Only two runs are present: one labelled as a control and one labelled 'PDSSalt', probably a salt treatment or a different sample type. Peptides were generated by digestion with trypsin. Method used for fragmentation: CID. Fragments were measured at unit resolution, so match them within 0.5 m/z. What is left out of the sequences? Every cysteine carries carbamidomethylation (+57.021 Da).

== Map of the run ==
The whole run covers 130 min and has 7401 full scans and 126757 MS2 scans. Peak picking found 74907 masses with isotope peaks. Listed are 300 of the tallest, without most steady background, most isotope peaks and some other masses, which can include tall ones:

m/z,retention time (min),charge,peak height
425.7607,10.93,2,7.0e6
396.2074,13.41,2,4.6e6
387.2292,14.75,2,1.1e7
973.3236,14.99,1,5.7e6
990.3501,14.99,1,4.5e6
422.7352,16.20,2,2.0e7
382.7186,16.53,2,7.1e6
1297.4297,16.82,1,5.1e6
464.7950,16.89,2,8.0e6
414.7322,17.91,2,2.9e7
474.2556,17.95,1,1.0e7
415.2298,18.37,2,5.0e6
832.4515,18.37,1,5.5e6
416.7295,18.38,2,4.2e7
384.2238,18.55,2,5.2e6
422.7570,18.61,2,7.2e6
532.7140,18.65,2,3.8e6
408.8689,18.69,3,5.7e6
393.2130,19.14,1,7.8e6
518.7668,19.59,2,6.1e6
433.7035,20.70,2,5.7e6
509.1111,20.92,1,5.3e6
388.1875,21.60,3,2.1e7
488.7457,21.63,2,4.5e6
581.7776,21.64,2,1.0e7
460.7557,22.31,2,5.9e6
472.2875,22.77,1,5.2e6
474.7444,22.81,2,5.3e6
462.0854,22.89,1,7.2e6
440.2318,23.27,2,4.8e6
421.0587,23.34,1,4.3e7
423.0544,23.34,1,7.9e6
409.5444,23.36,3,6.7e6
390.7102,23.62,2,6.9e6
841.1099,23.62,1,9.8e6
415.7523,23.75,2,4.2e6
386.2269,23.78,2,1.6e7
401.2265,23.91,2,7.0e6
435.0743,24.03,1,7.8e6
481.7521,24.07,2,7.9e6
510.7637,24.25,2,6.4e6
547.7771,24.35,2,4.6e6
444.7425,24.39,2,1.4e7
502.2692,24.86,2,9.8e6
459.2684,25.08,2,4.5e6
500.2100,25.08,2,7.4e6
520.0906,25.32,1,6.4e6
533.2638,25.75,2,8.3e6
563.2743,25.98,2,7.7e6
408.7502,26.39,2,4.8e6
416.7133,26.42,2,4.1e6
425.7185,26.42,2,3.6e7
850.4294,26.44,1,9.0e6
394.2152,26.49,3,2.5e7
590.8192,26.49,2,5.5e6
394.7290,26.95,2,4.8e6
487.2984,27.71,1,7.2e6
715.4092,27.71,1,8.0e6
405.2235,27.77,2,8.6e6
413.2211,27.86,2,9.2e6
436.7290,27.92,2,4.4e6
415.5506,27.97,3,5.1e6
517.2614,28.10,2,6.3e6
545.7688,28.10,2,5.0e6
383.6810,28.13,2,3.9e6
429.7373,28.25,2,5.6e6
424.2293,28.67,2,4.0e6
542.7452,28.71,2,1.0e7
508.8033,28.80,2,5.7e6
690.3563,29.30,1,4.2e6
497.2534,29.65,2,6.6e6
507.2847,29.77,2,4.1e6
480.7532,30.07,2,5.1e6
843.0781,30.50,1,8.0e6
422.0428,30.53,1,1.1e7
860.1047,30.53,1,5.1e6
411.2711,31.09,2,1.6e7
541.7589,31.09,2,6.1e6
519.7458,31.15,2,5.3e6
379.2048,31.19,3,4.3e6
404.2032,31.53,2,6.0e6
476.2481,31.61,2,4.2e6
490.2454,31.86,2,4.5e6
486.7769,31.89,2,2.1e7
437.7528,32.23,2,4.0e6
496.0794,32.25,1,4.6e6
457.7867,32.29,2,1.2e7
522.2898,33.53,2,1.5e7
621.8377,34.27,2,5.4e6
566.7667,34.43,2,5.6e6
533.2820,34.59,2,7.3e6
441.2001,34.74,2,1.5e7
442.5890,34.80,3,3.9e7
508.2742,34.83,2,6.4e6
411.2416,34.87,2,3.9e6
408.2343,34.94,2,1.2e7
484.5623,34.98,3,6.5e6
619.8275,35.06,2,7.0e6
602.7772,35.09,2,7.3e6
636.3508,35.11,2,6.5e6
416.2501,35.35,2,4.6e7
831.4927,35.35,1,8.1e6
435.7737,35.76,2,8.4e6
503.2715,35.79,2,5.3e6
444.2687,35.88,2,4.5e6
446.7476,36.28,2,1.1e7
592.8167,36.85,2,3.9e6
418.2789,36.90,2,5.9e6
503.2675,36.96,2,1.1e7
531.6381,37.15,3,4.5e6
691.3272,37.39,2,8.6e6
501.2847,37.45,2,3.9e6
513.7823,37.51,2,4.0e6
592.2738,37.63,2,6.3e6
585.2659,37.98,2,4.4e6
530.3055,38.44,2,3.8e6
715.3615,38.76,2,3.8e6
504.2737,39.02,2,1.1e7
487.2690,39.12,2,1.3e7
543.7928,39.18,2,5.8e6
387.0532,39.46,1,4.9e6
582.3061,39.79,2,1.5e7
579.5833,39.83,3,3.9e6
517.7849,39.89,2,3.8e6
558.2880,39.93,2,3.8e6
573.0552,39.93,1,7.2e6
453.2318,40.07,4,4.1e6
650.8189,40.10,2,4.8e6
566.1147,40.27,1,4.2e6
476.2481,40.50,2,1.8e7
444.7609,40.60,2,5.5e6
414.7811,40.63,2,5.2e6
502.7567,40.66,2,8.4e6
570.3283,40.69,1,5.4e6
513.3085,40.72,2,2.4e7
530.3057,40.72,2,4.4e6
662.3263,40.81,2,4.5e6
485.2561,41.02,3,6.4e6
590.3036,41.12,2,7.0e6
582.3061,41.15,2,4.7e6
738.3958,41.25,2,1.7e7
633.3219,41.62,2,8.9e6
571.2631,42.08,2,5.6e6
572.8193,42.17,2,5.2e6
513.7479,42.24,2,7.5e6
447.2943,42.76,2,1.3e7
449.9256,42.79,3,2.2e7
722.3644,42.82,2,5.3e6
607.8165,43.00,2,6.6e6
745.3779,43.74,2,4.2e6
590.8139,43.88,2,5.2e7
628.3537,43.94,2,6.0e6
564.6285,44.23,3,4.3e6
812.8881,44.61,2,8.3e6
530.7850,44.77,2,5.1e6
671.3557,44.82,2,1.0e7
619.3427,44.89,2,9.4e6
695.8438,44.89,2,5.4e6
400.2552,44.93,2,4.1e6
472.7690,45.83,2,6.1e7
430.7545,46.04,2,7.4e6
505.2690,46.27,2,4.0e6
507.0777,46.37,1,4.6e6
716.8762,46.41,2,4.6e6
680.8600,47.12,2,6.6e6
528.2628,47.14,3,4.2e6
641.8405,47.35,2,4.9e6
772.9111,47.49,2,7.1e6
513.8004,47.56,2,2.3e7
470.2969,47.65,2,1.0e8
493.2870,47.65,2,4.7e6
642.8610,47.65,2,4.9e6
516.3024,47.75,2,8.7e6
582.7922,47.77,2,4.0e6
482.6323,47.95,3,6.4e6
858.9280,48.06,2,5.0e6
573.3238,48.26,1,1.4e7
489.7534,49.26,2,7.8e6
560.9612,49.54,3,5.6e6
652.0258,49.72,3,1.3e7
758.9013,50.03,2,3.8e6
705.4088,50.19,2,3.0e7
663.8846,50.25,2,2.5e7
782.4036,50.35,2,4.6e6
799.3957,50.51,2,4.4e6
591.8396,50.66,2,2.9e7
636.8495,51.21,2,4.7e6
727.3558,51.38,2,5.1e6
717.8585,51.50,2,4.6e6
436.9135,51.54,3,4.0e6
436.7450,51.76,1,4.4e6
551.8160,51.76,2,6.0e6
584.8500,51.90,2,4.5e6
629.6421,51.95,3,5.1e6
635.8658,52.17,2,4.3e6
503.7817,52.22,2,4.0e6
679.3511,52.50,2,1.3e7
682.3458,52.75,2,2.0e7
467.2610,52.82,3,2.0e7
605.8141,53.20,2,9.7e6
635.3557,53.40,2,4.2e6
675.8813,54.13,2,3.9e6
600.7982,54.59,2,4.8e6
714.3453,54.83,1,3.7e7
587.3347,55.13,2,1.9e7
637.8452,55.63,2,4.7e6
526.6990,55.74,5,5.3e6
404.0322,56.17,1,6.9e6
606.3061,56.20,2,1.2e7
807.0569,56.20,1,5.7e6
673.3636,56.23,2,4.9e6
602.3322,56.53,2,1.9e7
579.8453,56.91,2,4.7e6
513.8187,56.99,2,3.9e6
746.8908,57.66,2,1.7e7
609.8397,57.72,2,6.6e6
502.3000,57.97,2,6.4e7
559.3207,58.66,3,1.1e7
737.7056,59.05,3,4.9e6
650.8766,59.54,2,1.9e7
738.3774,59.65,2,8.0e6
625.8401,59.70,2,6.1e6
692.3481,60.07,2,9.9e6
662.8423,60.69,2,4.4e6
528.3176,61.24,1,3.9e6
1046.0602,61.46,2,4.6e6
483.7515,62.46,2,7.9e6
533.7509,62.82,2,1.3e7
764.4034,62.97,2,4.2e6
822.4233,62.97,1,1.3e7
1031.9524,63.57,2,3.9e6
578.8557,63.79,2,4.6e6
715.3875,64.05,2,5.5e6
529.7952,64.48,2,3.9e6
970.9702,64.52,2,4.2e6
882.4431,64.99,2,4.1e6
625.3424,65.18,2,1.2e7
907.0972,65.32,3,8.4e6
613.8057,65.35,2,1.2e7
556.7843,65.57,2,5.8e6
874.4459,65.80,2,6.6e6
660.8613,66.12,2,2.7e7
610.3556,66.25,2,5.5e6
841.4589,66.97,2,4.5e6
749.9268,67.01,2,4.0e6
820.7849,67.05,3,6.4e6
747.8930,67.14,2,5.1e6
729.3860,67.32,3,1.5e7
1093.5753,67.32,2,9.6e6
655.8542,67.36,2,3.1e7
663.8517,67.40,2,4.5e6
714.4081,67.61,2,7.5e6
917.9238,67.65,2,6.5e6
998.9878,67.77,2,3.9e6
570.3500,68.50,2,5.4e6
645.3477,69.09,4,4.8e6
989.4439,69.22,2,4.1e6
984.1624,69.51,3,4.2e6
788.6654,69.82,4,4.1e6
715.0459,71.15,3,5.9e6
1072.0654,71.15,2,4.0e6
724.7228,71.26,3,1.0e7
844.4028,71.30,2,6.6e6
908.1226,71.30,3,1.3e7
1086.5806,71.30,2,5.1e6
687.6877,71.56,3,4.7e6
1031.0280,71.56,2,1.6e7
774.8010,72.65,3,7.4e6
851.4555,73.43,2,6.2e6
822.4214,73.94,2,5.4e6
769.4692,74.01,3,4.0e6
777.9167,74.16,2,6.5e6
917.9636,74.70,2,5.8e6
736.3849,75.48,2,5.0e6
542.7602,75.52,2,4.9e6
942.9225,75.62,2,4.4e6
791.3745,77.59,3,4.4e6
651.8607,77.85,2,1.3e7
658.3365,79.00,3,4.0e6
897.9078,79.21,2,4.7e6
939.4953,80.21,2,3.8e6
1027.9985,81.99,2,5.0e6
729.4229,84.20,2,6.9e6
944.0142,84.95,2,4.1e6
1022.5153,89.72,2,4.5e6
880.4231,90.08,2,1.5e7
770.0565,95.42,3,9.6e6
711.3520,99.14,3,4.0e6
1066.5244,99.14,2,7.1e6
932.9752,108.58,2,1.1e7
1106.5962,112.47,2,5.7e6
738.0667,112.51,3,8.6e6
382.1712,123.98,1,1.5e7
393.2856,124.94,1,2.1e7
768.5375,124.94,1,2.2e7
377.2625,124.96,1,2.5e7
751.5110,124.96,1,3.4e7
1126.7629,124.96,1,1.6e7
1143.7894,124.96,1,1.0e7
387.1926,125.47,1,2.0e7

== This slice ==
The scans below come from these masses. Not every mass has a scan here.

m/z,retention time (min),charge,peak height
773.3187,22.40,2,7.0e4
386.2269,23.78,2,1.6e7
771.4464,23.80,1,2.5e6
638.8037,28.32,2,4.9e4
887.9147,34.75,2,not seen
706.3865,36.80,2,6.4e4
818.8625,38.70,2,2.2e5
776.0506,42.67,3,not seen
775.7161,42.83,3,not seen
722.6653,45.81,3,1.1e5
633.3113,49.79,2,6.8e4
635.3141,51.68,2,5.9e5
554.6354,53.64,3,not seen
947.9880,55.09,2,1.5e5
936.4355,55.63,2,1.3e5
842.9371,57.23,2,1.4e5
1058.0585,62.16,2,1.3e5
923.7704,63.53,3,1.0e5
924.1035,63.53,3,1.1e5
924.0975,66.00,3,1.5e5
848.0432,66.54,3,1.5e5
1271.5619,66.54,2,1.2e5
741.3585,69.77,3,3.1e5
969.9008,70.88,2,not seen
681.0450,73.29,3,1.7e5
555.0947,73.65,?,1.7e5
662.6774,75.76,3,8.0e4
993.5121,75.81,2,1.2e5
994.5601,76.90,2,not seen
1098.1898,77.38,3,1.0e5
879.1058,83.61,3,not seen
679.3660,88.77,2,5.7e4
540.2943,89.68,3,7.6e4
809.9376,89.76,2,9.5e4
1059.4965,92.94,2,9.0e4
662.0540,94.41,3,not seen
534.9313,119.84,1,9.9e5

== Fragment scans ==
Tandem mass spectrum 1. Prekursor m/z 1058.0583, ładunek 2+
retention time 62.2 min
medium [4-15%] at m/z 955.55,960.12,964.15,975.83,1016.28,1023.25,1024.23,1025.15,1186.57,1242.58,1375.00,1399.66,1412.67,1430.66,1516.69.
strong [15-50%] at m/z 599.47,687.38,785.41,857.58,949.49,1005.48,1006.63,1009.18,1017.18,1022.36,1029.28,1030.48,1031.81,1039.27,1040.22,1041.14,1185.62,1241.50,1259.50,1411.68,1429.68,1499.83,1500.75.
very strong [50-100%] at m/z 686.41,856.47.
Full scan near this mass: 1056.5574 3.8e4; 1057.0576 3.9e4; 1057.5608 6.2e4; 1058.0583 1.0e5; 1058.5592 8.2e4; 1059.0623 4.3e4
Best hit: GCPTTVTNVETVAVSPTILR
Posterior probability: 90%
Fragment annotation: 686.41 y6 | 856.47 y8 | 1429.68 b14 | 1499.83 y14 | 1185.62 y11 | 949.49 y18(2+) | 599.47 y5 | 785.41 y7 | 687.38 y6 M+1 | 1241.50 b12-18 | 1411.68 b14-18 | 1259.50 b12 | 857.58 y8 M+1 | 1500.75 y14 M+1 | 1430.66 b14 M+1 | 955.55 y9 | 1516.69 b15 | 1186.57 y11 M+1

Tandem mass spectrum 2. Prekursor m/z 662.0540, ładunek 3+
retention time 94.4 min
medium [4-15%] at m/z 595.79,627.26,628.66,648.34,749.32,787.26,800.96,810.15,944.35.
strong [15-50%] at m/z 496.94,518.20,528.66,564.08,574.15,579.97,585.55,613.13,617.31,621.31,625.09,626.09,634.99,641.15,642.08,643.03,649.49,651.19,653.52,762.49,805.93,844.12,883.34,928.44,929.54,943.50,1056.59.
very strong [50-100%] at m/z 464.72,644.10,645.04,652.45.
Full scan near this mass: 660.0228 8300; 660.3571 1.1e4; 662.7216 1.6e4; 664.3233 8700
Best hit: ALILYVAAGALPEALETLR
Posterior probability: 90%
Fragment annotation: 464.72 y8(2+) | 928.44 y8 | 844.12 y16(2+) | 621.31 y12(2+) | 585.55 y11(2+) | 943.50 b10 | 1056.59 b11 | 574.15 b5 | 929.54 y8 M+1 | 528.66 b11(2+) | 518.20 y4 | 944.35 b10 M+1

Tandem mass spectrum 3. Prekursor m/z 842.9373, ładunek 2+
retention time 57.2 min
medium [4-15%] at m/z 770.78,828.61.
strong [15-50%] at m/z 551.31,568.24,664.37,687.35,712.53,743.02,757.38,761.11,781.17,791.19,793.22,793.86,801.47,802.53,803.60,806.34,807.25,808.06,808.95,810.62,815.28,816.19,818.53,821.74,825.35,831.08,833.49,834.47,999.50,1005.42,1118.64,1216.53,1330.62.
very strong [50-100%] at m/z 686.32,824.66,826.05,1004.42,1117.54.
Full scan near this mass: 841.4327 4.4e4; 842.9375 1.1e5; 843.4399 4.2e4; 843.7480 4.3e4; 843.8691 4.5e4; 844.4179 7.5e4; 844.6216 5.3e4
Best hit: IGAINVICSAPEVADR
Posterior probability: 90%
Fragment annotation: 1117.54 y10 | 686.32 y6 | 1004.42 y9 | 833.49 precursor-18(2+) | 999.50 b10 | 1005.42 y9 M+1 | 757.38 y7 | 687.35 y6 M+1 | 551.31 b6-17 | 1330.62 y12 | 1118.64 y10 M+1 | 1216.53 y11 | 568.24 b6 | 664.37 b7-17

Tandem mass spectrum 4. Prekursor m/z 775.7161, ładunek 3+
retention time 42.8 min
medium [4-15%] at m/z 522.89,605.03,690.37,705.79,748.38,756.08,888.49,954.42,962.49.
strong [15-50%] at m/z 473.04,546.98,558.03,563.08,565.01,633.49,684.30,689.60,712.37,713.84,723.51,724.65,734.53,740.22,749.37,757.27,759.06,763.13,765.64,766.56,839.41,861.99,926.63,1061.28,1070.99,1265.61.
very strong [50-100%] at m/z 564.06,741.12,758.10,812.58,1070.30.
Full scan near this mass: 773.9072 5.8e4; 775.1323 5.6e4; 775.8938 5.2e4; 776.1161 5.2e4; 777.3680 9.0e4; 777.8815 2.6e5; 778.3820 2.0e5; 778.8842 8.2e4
Best hit: SVTDAEVVDYDSRPQPPPQPK
Posterior probability: 90%
Fragment annotation: 1070.30 y19(2+) | 812.58 y14(2+) | 763.13 y13(2+) | 926.63 y16(2+) | 713.84 y19(3+) | 861.99 y15(2+) | 684.30 b7-18 | 888.49 y8 | 705.79 y12(2+) | 522.89 y9(2+)

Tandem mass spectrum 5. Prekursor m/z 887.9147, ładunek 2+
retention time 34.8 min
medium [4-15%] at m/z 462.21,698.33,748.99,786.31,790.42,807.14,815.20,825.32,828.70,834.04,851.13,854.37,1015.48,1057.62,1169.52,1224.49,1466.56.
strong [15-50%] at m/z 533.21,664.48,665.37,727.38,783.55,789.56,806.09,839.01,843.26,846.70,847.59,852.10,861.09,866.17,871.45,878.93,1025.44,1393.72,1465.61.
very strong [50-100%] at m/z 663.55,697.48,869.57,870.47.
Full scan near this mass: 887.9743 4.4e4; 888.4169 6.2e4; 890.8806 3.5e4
Best hit: (-17.03)-QPIGTAAQGGGADDKDYK
Posterior probability: 99%
Fragment annotation: 1465.61 b16 | 878.93 precursor-18(2+) | 1025.44 y10 | 533.21 b6-18 | 727.38 y15(2+) | 783.55 y6 | 1224.49 y12 | 462.21 b5-18 | 1466.56 b16 M+1 | 854.37 y7

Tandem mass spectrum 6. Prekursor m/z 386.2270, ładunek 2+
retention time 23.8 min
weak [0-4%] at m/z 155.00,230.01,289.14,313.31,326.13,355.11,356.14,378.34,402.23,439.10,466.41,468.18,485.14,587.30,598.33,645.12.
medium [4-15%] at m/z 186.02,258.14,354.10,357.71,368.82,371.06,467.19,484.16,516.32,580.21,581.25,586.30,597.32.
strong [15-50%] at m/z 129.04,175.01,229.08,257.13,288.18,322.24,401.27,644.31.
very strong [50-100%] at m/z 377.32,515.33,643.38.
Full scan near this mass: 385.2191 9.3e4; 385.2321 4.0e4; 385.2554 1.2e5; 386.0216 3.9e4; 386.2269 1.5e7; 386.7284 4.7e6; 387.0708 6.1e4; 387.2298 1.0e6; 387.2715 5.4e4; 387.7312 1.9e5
Best hit: GAGANILR
Posterior probability: 95%
Fragment annotation: 643.38 y6 | 377.32 precursor-18(2+) | 515.33 y4 | 322.24 y6(2+) | 644.31 y6 M+1 | 288.18 y2 | 257.13 b4 | 401.27 y3 | 129.04 b2 | 229.08 a4 | 175.01 y1 | 467.19 b6-17 | 516.32 y4 M+1 | 580.21 b7-17 | 354.10 b5-17 | 484.16 b6 | 586.30 y5 | 186.02 b3 | 597.32 b7 | 581.25 b7-17 M+1 | 357.71 y7(2+) | 371.06 b5 | 587.30 y5 M+1 | 468.18 b6-17 M+1 | 355.11 b5-17 M+1 | 598.33 b7 M+1 | 485.14 b6 M+1 | 402.23 y3 M+1

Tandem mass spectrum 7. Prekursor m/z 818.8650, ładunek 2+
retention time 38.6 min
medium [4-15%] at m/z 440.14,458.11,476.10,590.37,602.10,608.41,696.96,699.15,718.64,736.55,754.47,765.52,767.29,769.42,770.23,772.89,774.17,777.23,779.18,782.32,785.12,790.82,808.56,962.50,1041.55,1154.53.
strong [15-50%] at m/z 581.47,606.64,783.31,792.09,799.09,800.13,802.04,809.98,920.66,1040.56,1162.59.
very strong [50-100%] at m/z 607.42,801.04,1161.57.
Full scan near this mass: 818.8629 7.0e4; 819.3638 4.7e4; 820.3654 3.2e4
Best hit: EDSGSPGSTEDLDLSK
Posterior probability: 65%
Fragment annotation: 1161.57 y11 | 809.98 precursor-18(2+) | 581.47 y11(2+) | 1162.59 y11 M+1 | 920.66 y8 | 476.10 b5 | 458.11 b5-18 | 754.47 y15(2+) | 699.15 b8-18 | 602.10 a7 | 696.96 y14(2+)

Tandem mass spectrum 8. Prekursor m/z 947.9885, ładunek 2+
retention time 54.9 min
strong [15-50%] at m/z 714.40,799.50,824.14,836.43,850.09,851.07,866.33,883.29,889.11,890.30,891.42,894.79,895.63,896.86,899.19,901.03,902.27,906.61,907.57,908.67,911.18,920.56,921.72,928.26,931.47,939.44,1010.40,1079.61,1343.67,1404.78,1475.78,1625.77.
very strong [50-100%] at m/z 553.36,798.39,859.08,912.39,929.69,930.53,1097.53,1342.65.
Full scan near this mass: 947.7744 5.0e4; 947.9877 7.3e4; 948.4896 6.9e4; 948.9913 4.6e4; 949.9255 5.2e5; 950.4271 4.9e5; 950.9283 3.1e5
Best hit: IRPADPSVSSSPPLAQLC
Posterior probability: 99%
Fragment annotation: 1342.65 y13 | 859.08 b17(2+) | 798.39 y7 | 553.36 b5 | 1097.53 b11 | 836.43 b8 | 799.50 y7 M+1 | 1079.61 b11-18 | 1625.77 y16 | 1475.78 b15 | 1010.40 b10 | 1343.67 y13 M+1 | 1404.78 b14

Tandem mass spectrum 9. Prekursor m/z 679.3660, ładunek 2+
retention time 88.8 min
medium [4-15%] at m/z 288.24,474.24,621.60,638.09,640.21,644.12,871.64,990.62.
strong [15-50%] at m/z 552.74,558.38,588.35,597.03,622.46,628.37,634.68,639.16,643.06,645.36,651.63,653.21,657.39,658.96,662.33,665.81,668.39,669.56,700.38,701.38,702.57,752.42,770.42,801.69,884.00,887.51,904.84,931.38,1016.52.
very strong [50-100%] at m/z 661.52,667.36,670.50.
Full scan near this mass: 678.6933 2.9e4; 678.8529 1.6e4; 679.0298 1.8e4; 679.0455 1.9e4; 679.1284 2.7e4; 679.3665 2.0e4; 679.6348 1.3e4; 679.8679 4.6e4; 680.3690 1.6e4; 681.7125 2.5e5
Best hit: ELVEWLNWLR
Posterior probability: 99%
Fragment annotation: 670.50 precursor-18(2+) | 588.35 y4 | 701.38 y5 | 1016.52 y7 | 887.51 y6 | 702.57 y5 M+1 | 657.39 b5 | 770.42 b6 | 558.38 y8(2+) | 752.42 b6-18 | 288.24 y2 | 474.24 y3

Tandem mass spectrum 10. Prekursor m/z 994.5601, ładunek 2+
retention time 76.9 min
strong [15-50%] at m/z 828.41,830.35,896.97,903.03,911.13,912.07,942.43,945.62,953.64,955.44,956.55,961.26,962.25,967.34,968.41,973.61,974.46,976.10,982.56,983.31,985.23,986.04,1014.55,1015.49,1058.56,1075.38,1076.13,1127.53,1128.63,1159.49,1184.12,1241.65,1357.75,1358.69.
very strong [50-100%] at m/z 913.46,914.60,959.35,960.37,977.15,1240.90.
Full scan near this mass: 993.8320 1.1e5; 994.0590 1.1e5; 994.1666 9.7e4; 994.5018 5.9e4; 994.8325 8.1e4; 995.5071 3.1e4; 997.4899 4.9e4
Best hit: QFIAGLTELTPETVQVLK picked at isotope +1
Posterior probability: 60%
Fragment annotation: 913.46 y8 | 914.60 y8 M+1 | 985.23 precursor-18(2+) | 1014.55 y9 | 973.61 b9 | 1015.49 y9 M+1 | 955.44 b9-18 | 1357.75 y12 | 974.46 b9 M+1 | 1127.53 y10

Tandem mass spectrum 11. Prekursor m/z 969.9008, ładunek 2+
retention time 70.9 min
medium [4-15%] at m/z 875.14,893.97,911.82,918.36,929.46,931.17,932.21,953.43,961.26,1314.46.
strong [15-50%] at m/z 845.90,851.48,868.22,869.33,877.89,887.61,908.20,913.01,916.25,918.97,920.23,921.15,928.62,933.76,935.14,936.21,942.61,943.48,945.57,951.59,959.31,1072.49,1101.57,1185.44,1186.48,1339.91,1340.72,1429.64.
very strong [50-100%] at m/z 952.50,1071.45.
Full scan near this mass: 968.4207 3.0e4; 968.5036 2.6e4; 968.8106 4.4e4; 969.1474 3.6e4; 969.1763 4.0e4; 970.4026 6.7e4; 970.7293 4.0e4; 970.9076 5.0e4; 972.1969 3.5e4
Best hit: TFNFDENPCDYFQGGK
Posterior probability: 90%
Fragment annotation: 1071.45 y9 | 1185.44 y10 | 1072.49 y9 M+1 | 868.22 b7 | 1429.64 y12 | 869.33 b7 M+1 | 1186.48 y10 M+1 | 845.90 y14(2+) | 1314.46 y11

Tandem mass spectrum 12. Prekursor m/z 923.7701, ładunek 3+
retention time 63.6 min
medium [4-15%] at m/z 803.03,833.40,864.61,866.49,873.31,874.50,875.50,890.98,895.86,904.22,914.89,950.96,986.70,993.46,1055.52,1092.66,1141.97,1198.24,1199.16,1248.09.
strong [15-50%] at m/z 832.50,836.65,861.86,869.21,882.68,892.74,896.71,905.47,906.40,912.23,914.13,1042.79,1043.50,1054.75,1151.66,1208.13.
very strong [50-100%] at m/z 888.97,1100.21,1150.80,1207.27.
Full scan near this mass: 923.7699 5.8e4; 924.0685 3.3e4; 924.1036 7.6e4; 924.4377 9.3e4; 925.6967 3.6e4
Best hit: VSAVLTNGQYMLNLDCDHYINNSK
Posterior probability: 90%
Fragment annotation: 1150.80 y19(2+) | 1207.27 y20(2+) | 1100.21 y18(2+) | 869.21 y14(2+)

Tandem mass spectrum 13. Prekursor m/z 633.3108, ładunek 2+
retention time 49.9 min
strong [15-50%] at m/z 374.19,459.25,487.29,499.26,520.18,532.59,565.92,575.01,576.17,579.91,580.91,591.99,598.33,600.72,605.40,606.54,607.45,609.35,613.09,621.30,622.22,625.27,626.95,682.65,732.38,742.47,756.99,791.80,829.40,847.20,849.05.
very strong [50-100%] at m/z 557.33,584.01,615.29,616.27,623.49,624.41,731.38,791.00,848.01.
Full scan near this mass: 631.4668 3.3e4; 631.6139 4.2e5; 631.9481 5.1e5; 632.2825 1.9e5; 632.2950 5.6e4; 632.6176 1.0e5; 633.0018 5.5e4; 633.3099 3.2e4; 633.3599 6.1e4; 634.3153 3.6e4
Best hit: FDFNGQPAELK
Posterior probability: 90%
Fragment annotation: 624.41 precursor-18(2+) | 557.33 y5 | 742.47 y7

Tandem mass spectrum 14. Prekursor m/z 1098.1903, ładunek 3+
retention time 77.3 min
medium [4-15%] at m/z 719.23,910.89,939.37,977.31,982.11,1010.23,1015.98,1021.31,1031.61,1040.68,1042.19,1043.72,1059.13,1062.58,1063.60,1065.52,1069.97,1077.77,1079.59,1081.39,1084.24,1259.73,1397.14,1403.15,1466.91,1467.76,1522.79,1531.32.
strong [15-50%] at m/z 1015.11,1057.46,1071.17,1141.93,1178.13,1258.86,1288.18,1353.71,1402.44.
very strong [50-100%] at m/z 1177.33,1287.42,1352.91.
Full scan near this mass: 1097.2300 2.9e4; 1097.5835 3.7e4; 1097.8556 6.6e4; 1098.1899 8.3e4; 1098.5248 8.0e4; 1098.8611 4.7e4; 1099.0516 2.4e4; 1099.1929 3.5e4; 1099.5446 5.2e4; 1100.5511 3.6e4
Best hit: ACQEVMGYADTDVAEFVYTNKPSVDQLIK picked at isotope +1
Posterior probability: 90%
Fragment annotation: 1287.42 y23(2+) | 1352.91 y24(2+) | 1177.33 y21(2+) | 1141.93 y20(2+) | 1258.86 y22(2+) | 1402.44 y25(2+) | 939.37 b8 | 1084.24 y19(2+) | 1466.91 y26(2+) | 719.23 b6 | 1010.23 b9

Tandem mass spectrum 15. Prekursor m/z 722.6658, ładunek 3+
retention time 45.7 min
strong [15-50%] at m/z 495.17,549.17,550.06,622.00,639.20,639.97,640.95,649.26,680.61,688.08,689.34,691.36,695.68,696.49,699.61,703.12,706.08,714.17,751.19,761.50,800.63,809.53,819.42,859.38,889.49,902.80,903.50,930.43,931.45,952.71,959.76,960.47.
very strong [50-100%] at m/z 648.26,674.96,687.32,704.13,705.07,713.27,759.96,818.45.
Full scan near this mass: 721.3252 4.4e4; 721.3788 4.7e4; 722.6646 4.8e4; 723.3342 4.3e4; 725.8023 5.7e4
Best hit: FDVGGKEDGAGEDAGLVDADTK
Posterior probability: 90%
Fragment annotation: 674.96 b14(2+) | 759.96 b16(2+) | 648.26 y6 | 818.45 y8 | 809.53 b17(2+) | 549.17 y5 | 902.80 y19(2+) or b19(2+) | 952.71 y20(2+) | 649.26 y6 M+1 | 819.42 y8 M+1 | 889.49 y9 | 639.20 b13(2+) | 550.06 y5 M+1 | 959.76 b20(2+) | 703.12 b15(2+) | 761.50 y7

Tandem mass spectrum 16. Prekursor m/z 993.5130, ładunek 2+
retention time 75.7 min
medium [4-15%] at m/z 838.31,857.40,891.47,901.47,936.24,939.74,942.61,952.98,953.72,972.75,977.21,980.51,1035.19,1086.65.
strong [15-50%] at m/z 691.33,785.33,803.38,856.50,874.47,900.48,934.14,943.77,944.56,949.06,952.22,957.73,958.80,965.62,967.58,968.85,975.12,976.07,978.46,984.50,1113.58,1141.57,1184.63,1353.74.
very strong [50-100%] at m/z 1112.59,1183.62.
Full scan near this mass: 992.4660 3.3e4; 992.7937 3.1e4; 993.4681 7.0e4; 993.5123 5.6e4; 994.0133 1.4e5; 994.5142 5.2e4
Best hit: TPDATFGIAPDPSVESILR
Posterior probability: 90%
Fragment annotation: 1112.59 y10 | 1183.62 y11 | 856.50 b9-18 | 1113.58 y10 M+1 | 900.48 y8 | 803.38 b8 or y7 | 1353.74 y13 | 874.47 b9 | 1184.63 y11 M+1 | 984.50 precursor-18(2+) | 785.33 b8-18 | 1086.65 b11 | 857.40 b9-18 M+1 | 901.47 y8 M+1

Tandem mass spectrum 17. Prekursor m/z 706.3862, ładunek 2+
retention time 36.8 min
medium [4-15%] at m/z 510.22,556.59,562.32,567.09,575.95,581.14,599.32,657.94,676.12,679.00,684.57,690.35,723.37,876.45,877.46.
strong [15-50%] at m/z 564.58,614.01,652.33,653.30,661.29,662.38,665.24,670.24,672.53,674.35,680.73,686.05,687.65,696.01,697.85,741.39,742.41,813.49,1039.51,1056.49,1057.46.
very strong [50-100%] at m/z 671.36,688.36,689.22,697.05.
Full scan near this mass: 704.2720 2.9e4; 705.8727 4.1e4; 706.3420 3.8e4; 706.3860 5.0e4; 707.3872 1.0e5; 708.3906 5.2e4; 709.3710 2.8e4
Best hit: TAAAAAAAAAPLSQAR
Posterior probability: 60%
Fragment annotation: 671.36 y6 | 697.05 precursor-18(2+) | 670.24 b9 | 742.41 y7 | 652.33 b9-18 | 741.39 b10 | 672.53 y6 M+1 | 813.49 y8 | 599.32 b8 | 723.37 b10-18 | 510.22 b7-18

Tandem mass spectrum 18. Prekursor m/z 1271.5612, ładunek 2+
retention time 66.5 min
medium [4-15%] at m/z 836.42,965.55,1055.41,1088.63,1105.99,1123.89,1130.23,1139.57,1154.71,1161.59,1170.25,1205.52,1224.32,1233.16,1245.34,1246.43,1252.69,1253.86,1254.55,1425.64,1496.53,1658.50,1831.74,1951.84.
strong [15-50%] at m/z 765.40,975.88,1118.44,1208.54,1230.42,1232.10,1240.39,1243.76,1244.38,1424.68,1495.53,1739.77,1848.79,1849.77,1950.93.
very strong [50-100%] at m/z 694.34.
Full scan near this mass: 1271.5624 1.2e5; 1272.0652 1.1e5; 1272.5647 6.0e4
Best hit: VTFDEPNPFASENEEAAPVCYR
Posterior probability: 90%
Fragment annotation: 694.34 y5 | 1848.79 b17 | 1849.77 b17 M+1 | 1739.77 y15 | 1424.68 y12 | 1208.54 y10 | 765.40 y6 | 1495.53 y13 | 1950.93 y17 | 975.88 y17(2+) | 1118.44 b10 | 1496.53 y13 M+1 | 1951.84 y17 M+1 | 836.42 y7 | 965.55 y8 | 1425.64 y12 M+1 | 1205.52 b11 | 1831.74 b17-17

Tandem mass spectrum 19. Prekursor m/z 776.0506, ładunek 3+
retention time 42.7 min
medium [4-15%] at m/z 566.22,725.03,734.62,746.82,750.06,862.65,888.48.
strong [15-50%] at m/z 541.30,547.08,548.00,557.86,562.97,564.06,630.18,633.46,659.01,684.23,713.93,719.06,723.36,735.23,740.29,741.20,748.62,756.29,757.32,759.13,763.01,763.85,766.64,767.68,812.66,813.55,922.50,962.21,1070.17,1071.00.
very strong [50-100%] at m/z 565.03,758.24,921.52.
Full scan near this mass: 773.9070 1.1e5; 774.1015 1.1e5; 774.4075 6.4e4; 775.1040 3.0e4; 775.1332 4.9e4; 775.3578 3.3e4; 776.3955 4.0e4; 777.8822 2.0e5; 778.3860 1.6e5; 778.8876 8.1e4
Best hit: SVTDAEVVDYDSRPQPPPQPK picked at isotope +1
Posterior probability: 70%
Fragment annotation: 812.66 y14(2+) | 1070.17 y19(2+) | 713.93 y19(3+) | 763.01 y13(2+) | 684.23 b7-18 | 962.21 y17(2+) | 888.48 y8

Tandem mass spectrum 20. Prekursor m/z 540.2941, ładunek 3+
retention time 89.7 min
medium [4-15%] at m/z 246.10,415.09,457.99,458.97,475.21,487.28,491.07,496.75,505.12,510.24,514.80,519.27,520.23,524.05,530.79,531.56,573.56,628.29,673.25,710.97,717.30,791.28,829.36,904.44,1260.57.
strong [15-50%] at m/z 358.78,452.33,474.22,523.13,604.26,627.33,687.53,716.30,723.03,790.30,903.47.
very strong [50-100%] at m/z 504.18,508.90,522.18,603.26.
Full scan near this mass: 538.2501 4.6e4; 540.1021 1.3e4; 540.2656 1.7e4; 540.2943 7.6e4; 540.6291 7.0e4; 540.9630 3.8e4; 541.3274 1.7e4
Best hit: VVEDAIYLLEDLAR
Posterior probability: 99%
Fragment annotation: 508.90 b9(2+) | 603.26 y5 | 627.33 b6 | 687.53 b12(2+) | 903.47 b8 | 716.30 y6 | 452.33 b8(2+) | 723.03 b13(2+) | 474.22 y4 | 604.26 y5 M+1 | 358.78 y6(2+) | 790.30 b7 | 496.75 y8(2+) | 246.10 y2 | 710.97 y12(2+) | 904.44 b8 M+1 | 791.28 b7 M+1 | 717.30 y6 M+1 | 415.09 y7(2+) or a4 | 628.29 b6 M+1 | 573.56 b10(2+) | 475.21 y4 M+1 | 1260.57 b11 | 829.36 y7

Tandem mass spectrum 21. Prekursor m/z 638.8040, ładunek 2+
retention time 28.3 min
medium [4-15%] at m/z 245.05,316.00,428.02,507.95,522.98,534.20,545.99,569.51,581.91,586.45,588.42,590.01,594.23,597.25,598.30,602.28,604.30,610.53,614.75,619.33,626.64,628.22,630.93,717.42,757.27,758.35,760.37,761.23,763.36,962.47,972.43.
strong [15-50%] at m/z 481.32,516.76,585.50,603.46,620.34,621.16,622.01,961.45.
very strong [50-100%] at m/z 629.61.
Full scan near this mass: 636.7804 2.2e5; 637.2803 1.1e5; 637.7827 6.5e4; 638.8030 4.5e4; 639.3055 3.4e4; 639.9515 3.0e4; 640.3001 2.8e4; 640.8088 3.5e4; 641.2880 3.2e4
Best hit: DEAPTGTTIESR
Posterior probability: 35%
Fragment annotation: 629.61 precursor-18(2+) | 481.32 y9(2+) | 961.45 y9 | 516.76 y10(2+) | 962.47 y9 M+1 | 316.00 b3 | 588.42 y5-17 | 507.95 y10-18(2+) | 763.36 y7

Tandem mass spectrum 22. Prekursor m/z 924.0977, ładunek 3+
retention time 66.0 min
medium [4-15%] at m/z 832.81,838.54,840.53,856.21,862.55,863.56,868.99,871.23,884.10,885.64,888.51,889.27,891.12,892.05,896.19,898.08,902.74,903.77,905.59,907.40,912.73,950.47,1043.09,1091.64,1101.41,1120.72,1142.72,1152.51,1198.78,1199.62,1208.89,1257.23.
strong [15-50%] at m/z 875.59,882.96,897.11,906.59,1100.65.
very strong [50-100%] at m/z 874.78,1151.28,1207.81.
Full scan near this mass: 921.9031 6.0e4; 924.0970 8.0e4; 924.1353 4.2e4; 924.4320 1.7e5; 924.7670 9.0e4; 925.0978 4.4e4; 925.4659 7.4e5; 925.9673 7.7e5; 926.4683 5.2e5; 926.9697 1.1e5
Against scan 12, the neutral mass is about 0.98 Da heavier. Shared peaks include that scan's y14(2+), y18(2+) and y19(2+).
Best hit: VSAVLTN(+0.98)GQYMLNLDCDHYINNSK
Posterior probability: 80%
Fragment annotation: 1151.28 y19(2+) | 1207.81 y20(2+) | 1100.65 y18(2+) | 1198.78 y20-18(2+) | 1043.09 y17(2+) | 1257.23 y21(2+) | 950.47 y15(2+) | 868.99 y14(2+)

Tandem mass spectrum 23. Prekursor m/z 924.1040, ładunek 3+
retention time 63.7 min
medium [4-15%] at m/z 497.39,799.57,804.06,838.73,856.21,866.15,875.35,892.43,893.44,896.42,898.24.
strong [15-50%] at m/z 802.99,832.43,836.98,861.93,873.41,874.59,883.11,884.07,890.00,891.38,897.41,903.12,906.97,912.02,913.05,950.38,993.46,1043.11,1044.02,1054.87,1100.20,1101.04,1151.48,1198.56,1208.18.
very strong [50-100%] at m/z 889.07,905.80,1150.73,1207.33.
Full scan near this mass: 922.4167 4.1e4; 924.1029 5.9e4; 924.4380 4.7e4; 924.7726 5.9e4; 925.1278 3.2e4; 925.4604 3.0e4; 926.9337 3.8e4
Best hit: VSAVLTNGQYMLNLDCDHYINNSK picked at isotope +1
Posterior probability: 90%
Fragment annotation: 1150.73 y19(2+) or y9 | 1207.33 y20(2+) | 1043.11 y17(2+) | 1100.20 y18(2+) | 861.93 y22(3+) | 950.38 y15(2+)

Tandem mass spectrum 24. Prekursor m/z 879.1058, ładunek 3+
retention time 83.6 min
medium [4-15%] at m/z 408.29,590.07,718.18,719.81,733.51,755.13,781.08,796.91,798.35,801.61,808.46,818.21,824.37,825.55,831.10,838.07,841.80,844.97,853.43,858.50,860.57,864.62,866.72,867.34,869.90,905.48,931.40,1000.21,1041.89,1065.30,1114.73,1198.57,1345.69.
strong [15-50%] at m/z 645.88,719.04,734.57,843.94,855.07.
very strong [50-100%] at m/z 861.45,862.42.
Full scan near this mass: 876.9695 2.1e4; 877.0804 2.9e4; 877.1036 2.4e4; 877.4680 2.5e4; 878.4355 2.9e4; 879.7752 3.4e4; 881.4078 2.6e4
Best hit: VLINLQSEDGEFPQQEIMGVFNK
Posterior probability: 90%
Fragment annotation: 719.04 y12(2+) | 645.88 y11(2+) | 1114.73 b20(2+) | 1345.69 b12 | 1065.30 b19(2+) | 1198.57 b11 | 1041.89 y18(2+) | 808.46 y7 | 408.29 y3 | 905.48 b16-18(2+) | 869.90 y15(2+)

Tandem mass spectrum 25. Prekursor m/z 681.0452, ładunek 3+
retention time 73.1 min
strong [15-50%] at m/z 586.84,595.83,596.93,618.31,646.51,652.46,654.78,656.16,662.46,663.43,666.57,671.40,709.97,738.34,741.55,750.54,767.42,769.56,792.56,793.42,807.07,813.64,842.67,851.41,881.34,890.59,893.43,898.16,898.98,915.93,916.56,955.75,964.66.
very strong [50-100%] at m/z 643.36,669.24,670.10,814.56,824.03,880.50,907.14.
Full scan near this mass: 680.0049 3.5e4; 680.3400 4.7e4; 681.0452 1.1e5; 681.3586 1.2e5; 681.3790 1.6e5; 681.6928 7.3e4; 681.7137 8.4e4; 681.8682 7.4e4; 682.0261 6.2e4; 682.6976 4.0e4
Best hit: IDEAILHTPTVIDLYSIK
Posterior probability: 99%
Fragment annotation: 907.14 y16(2+) | 643.36 y17(3+) or b12-18(2+) | 738.34 y6 | 851.41 y7 | 964.66 y17(2+) | 807.07 y14(2+) | 595.83 b11(2+) | 709.97 b13(2+) | 893.43 b8 | 792.56 b7 | 842.67 y15(2+) | 652.46 b12(2+) | 750.54 y13(2+) | 793.42 b7 M+1

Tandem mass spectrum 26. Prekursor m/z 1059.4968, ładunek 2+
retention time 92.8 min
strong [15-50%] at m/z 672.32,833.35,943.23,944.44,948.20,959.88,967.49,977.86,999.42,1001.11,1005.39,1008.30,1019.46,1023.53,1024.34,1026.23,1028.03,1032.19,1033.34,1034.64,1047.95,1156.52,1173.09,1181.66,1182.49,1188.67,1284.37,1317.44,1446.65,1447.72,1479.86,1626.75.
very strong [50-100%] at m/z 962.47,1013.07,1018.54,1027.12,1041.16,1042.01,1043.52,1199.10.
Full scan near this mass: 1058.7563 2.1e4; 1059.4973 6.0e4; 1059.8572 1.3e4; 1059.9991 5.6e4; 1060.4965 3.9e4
Best hit: NYDVFNALDVMENEGFLK
Posterior probability: 60%
Fragment annotation: 1181.66 y10 | 1626.75 y14 | 1034.64 b9-18 | 967.49 y8 | 1479.86 y13

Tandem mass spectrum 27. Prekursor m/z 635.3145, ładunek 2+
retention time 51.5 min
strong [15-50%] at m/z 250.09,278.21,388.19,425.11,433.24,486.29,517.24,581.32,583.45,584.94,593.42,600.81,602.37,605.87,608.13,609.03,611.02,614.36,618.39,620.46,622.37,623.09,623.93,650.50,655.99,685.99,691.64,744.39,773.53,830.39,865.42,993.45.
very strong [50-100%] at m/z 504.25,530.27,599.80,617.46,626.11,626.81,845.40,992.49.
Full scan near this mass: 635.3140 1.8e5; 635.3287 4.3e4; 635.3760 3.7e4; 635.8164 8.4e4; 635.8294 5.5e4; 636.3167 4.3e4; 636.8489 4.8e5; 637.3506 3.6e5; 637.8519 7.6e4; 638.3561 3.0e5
Best hit: NYFTNLEVNR
Posterior probability: 99%
Fragment annotation: 626.11 precursor-18(2+) | 992.49 y8 | 845.40 y7 | 517.24 y4 | 425.11 b3 | 993.45 y8 M+1 | 744.39 y6 | 865.42 b7-17 | 278.21 b2 | 388.19 y3 | 250.09 a2

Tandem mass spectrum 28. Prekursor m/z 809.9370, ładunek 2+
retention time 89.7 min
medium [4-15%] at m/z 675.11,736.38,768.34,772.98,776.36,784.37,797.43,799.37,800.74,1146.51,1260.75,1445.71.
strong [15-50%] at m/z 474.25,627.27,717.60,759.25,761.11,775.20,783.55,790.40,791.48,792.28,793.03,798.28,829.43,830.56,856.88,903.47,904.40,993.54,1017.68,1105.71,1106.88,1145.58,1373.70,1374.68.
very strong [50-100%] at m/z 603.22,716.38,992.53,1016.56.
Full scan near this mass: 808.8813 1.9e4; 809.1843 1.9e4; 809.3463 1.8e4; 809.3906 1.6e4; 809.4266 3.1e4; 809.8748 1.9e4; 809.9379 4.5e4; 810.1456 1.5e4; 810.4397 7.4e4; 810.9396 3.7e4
The same neutral mass as scan 20, in a different charge state and at about the same time. Recurring here: scan 20's b6, b7, b8, b11, y4, y5, y6 and y7.
Best hit: VVEDAIYLLEDLAR
Posterior probability: 99%
Fragment annotation: 992.53 y8 | 603.22 y5 | 716.38 y6 | 1016.56 b9 | 903.47 b8 | 790.40 b7 | 627.27 b6 | 474.25 y4 | 1145.58 b10 | 1105.71 y9 | 829.43 y7 | 1373.70 b12 | 993.54 y8 M+1 | 791.48 b7 M+1 | 1017.68 b9 M+1 | 830.56 y7 M+1 | 1106.88 y9 M+1 | 904.40 b8 M+1 | 1374.68 b12 M+1 | 800.74 precursor-18(2+) | 1260.75 b11 | 1146.51 b10 M+1

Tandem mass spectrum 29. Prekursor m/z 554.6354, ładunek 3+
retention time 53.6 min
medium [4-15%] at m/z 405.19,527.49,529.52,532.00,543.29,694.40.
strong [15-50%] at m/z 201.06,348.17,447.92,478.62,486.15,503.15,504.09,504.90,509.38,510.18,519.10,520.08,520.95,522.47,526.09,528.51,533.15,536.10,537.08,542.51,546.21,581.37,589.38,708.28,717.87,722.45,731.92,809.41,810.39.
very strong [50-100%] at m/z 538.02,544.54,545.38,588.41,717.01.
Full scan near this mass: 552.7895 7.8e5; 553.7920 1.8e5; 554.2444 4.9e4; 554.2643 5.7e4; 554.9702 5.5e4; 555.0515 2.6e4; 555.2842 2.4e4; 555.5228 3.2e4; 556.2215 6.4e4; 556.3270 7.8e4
Best hit: DIEQPALIPHISEAK picked at isotope +1
Posterior probability: 75%
Fragment annotation: 717.01 y13(2+) | 588.41 y11(2+) | 447.92 y8(2+) | 504.09 y9(2+) | 478.62 y13(3+) | 722.45 b13(2+) | 201.06 a2 or y2-17 | 486.15 b4

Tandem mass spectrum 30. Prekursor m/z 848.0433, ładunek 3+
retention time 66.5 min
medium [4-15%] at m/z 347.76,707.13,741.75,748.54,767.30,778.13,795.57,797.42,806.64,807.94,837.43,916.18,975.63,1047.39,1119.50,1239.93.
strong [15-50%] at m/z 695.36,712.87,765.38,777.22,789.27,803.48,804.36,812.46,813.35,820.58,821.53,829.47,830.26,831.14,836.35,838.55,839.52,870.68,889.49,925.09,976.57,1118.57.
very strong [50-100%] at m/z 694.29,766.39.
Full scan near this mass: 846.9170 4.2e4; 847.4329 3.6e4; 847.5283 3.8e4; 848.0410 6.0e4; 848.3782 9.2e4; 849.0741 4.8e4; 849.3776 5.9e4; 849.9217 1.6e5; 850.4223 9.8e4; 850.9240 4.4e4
Same neutral mass as scan 18, at another charge and at about the same time. Recurring here: scan 18's b10, y5, y6 and y7.
Best hit: VTFDEPNPFASENEEAAPVCYR
Posterior probability: 90%
Fragment annotation: 694.29 y5 | 925.09 b17(2+) | 889.49 b16(2+) | 765.38 y6 | 695.36 y5 M+1 | 1118.57 b10 | 712.87 y12(2+) | 803.48 b7 | 870.68 y15(2+) | 836.35 y7 | 789.27 b14(2+) | 1119.50 b10 M+1 | 347.76 y5(2+) | 748.54 y13(2+) | 1047.39 b9

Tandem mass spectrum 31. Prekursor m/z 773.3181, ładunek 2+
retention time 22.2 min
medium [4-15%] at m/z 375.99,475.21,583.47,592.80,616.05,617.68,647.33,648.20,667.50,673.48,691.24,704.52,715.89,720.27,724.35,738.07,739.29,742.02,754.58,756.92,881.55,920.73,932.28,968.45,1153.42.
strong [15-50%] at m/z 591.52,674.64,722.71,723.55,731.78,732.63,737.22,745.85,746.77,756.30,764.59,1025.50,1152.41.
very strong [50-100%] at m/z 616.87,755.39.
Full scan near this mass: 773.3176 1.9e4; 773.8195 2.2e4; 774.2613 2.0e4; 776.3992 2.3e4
Best hit: EGGGGYGSGGGGGGYGGSR
Posterior probability: 90%
Fragment annotation: 1025.50 y13 | 764.59 precursor-18(2+) | 1152.41 b15-18 | 704.52 b9-18 | 881.55 y11 | 968.45 y12 | 1153.42 b15-18 M+1 | 647.33 b8-18

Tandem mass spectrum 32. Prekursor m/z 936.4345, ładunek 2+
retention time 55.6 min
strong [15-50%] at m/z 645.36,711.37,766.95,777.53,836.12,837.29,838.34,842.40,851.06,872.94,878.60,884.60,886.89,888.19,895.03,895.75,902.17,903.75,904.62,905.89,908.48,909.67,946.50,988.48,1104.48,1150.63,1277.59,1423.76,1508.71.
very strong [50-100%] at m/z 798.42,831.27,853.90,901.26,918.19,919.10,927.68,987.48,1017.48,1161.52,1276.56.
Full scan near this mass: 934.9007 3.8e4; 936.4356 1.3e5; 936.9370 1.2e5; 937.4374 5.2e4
Best hit: YLATFDGSADDADAIGAAK
Posterior probability: 99%
Fragment annotation: 1276.56 y14 | 927.68 precursor-18(2+) | 1161.52 y13 | 831.27 y9 | 798.42 y17(2+) | 1017.48 y11 | 946.50 y10 | 837.29 b8-18 | 1423.76 y15 | 1104.48 y12 | 711.37 b6 | 1277.59 y14 M+1 | 1508.71 b15-18 | 645.36 y7

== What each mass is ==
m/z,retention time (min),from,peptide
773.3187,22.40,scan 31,EGGGGYGSGGGGGGYGGSR
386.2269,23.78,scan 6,GAGANILR
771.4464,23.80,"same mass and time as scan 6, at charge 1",GAGANILR
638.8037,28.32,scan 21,DEAPTGTTIESR (only a guess)
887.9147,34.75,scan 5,(-17.03)-QPIGTAAQGGGADDKDYK
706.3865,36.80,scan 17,TAAAAAAAAAPLSQAR (uncertain)
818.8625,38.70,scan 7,EDSGSPGSTEDLDLSK (uncertain)
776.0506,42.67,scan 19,SVTDAEVVDYDSRPQPPPQPK picked at isotope +1 (uncertain)
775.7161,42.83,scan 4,SVTDAEVVDYDSRPQPPPQPK
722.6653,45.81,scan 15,FDVGGKEDGAGEDAGLVDADTK
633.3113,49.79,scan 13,FDFNGQPAELK
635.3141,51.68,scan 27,NYFTNLEVNR
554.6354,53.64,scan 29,DIEQPALIPHISEAK picked at isotope +1 (uncertain)
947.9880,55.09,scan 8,IRPADPSVSSSPPLAQLC
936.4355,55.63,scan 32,YLATFDGSADDADAIGAAK
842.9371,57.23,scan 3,IGAINVICSAPEVADR
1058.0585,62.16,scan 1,GCPTTVTNVETVAVSPTILR
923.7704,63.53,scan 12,VSAVLTNGQYMLNLDCDHYINNSK
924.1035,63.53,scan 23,VSAVLTNGQYMLNLDCDHYINNSK picked at isotope +1
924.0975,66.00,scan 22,VSAVLTN(+0.98)GQYMLNLDCDHYINNSK (uncertain)
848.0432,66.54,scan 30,VTFDEPNPFASENEEAAPVCYR
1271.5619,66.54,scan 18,VTFDEPNPFASENEEAAPVCYR
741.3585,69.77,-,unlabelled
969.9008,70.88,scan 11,TFNFDENPCDYFQGGK
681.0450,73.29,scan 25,IDEAILHTPTVIDLYSIK
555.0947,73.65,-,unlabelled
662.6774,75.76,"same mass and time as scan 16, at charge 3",TPDATFGIAPDPSVESILR
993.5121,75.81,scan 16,TPDATFGIAPDPSVESILR
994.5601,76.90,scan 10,QFIAGLTELTPETVQVLK picked at isotope +1 (uncertain)
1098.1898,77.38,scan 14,ACQEVMGYADTDVAEFVYTNKPSVDQLIK picked at isotope +1
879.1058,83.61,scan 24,VLINLQSEDGEFPQQEIMGVFNK
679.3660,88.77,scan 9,ELVEWLNWLR
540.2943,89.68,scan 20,VVEDAIYLLEDLAR
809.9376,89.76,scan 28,VVEDAIYLLEDLAR
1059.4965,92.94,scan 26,NYDVFNALDVMENEGFLK (uncertain)
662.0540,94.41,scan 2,ALILYVAAGALPEALETLR
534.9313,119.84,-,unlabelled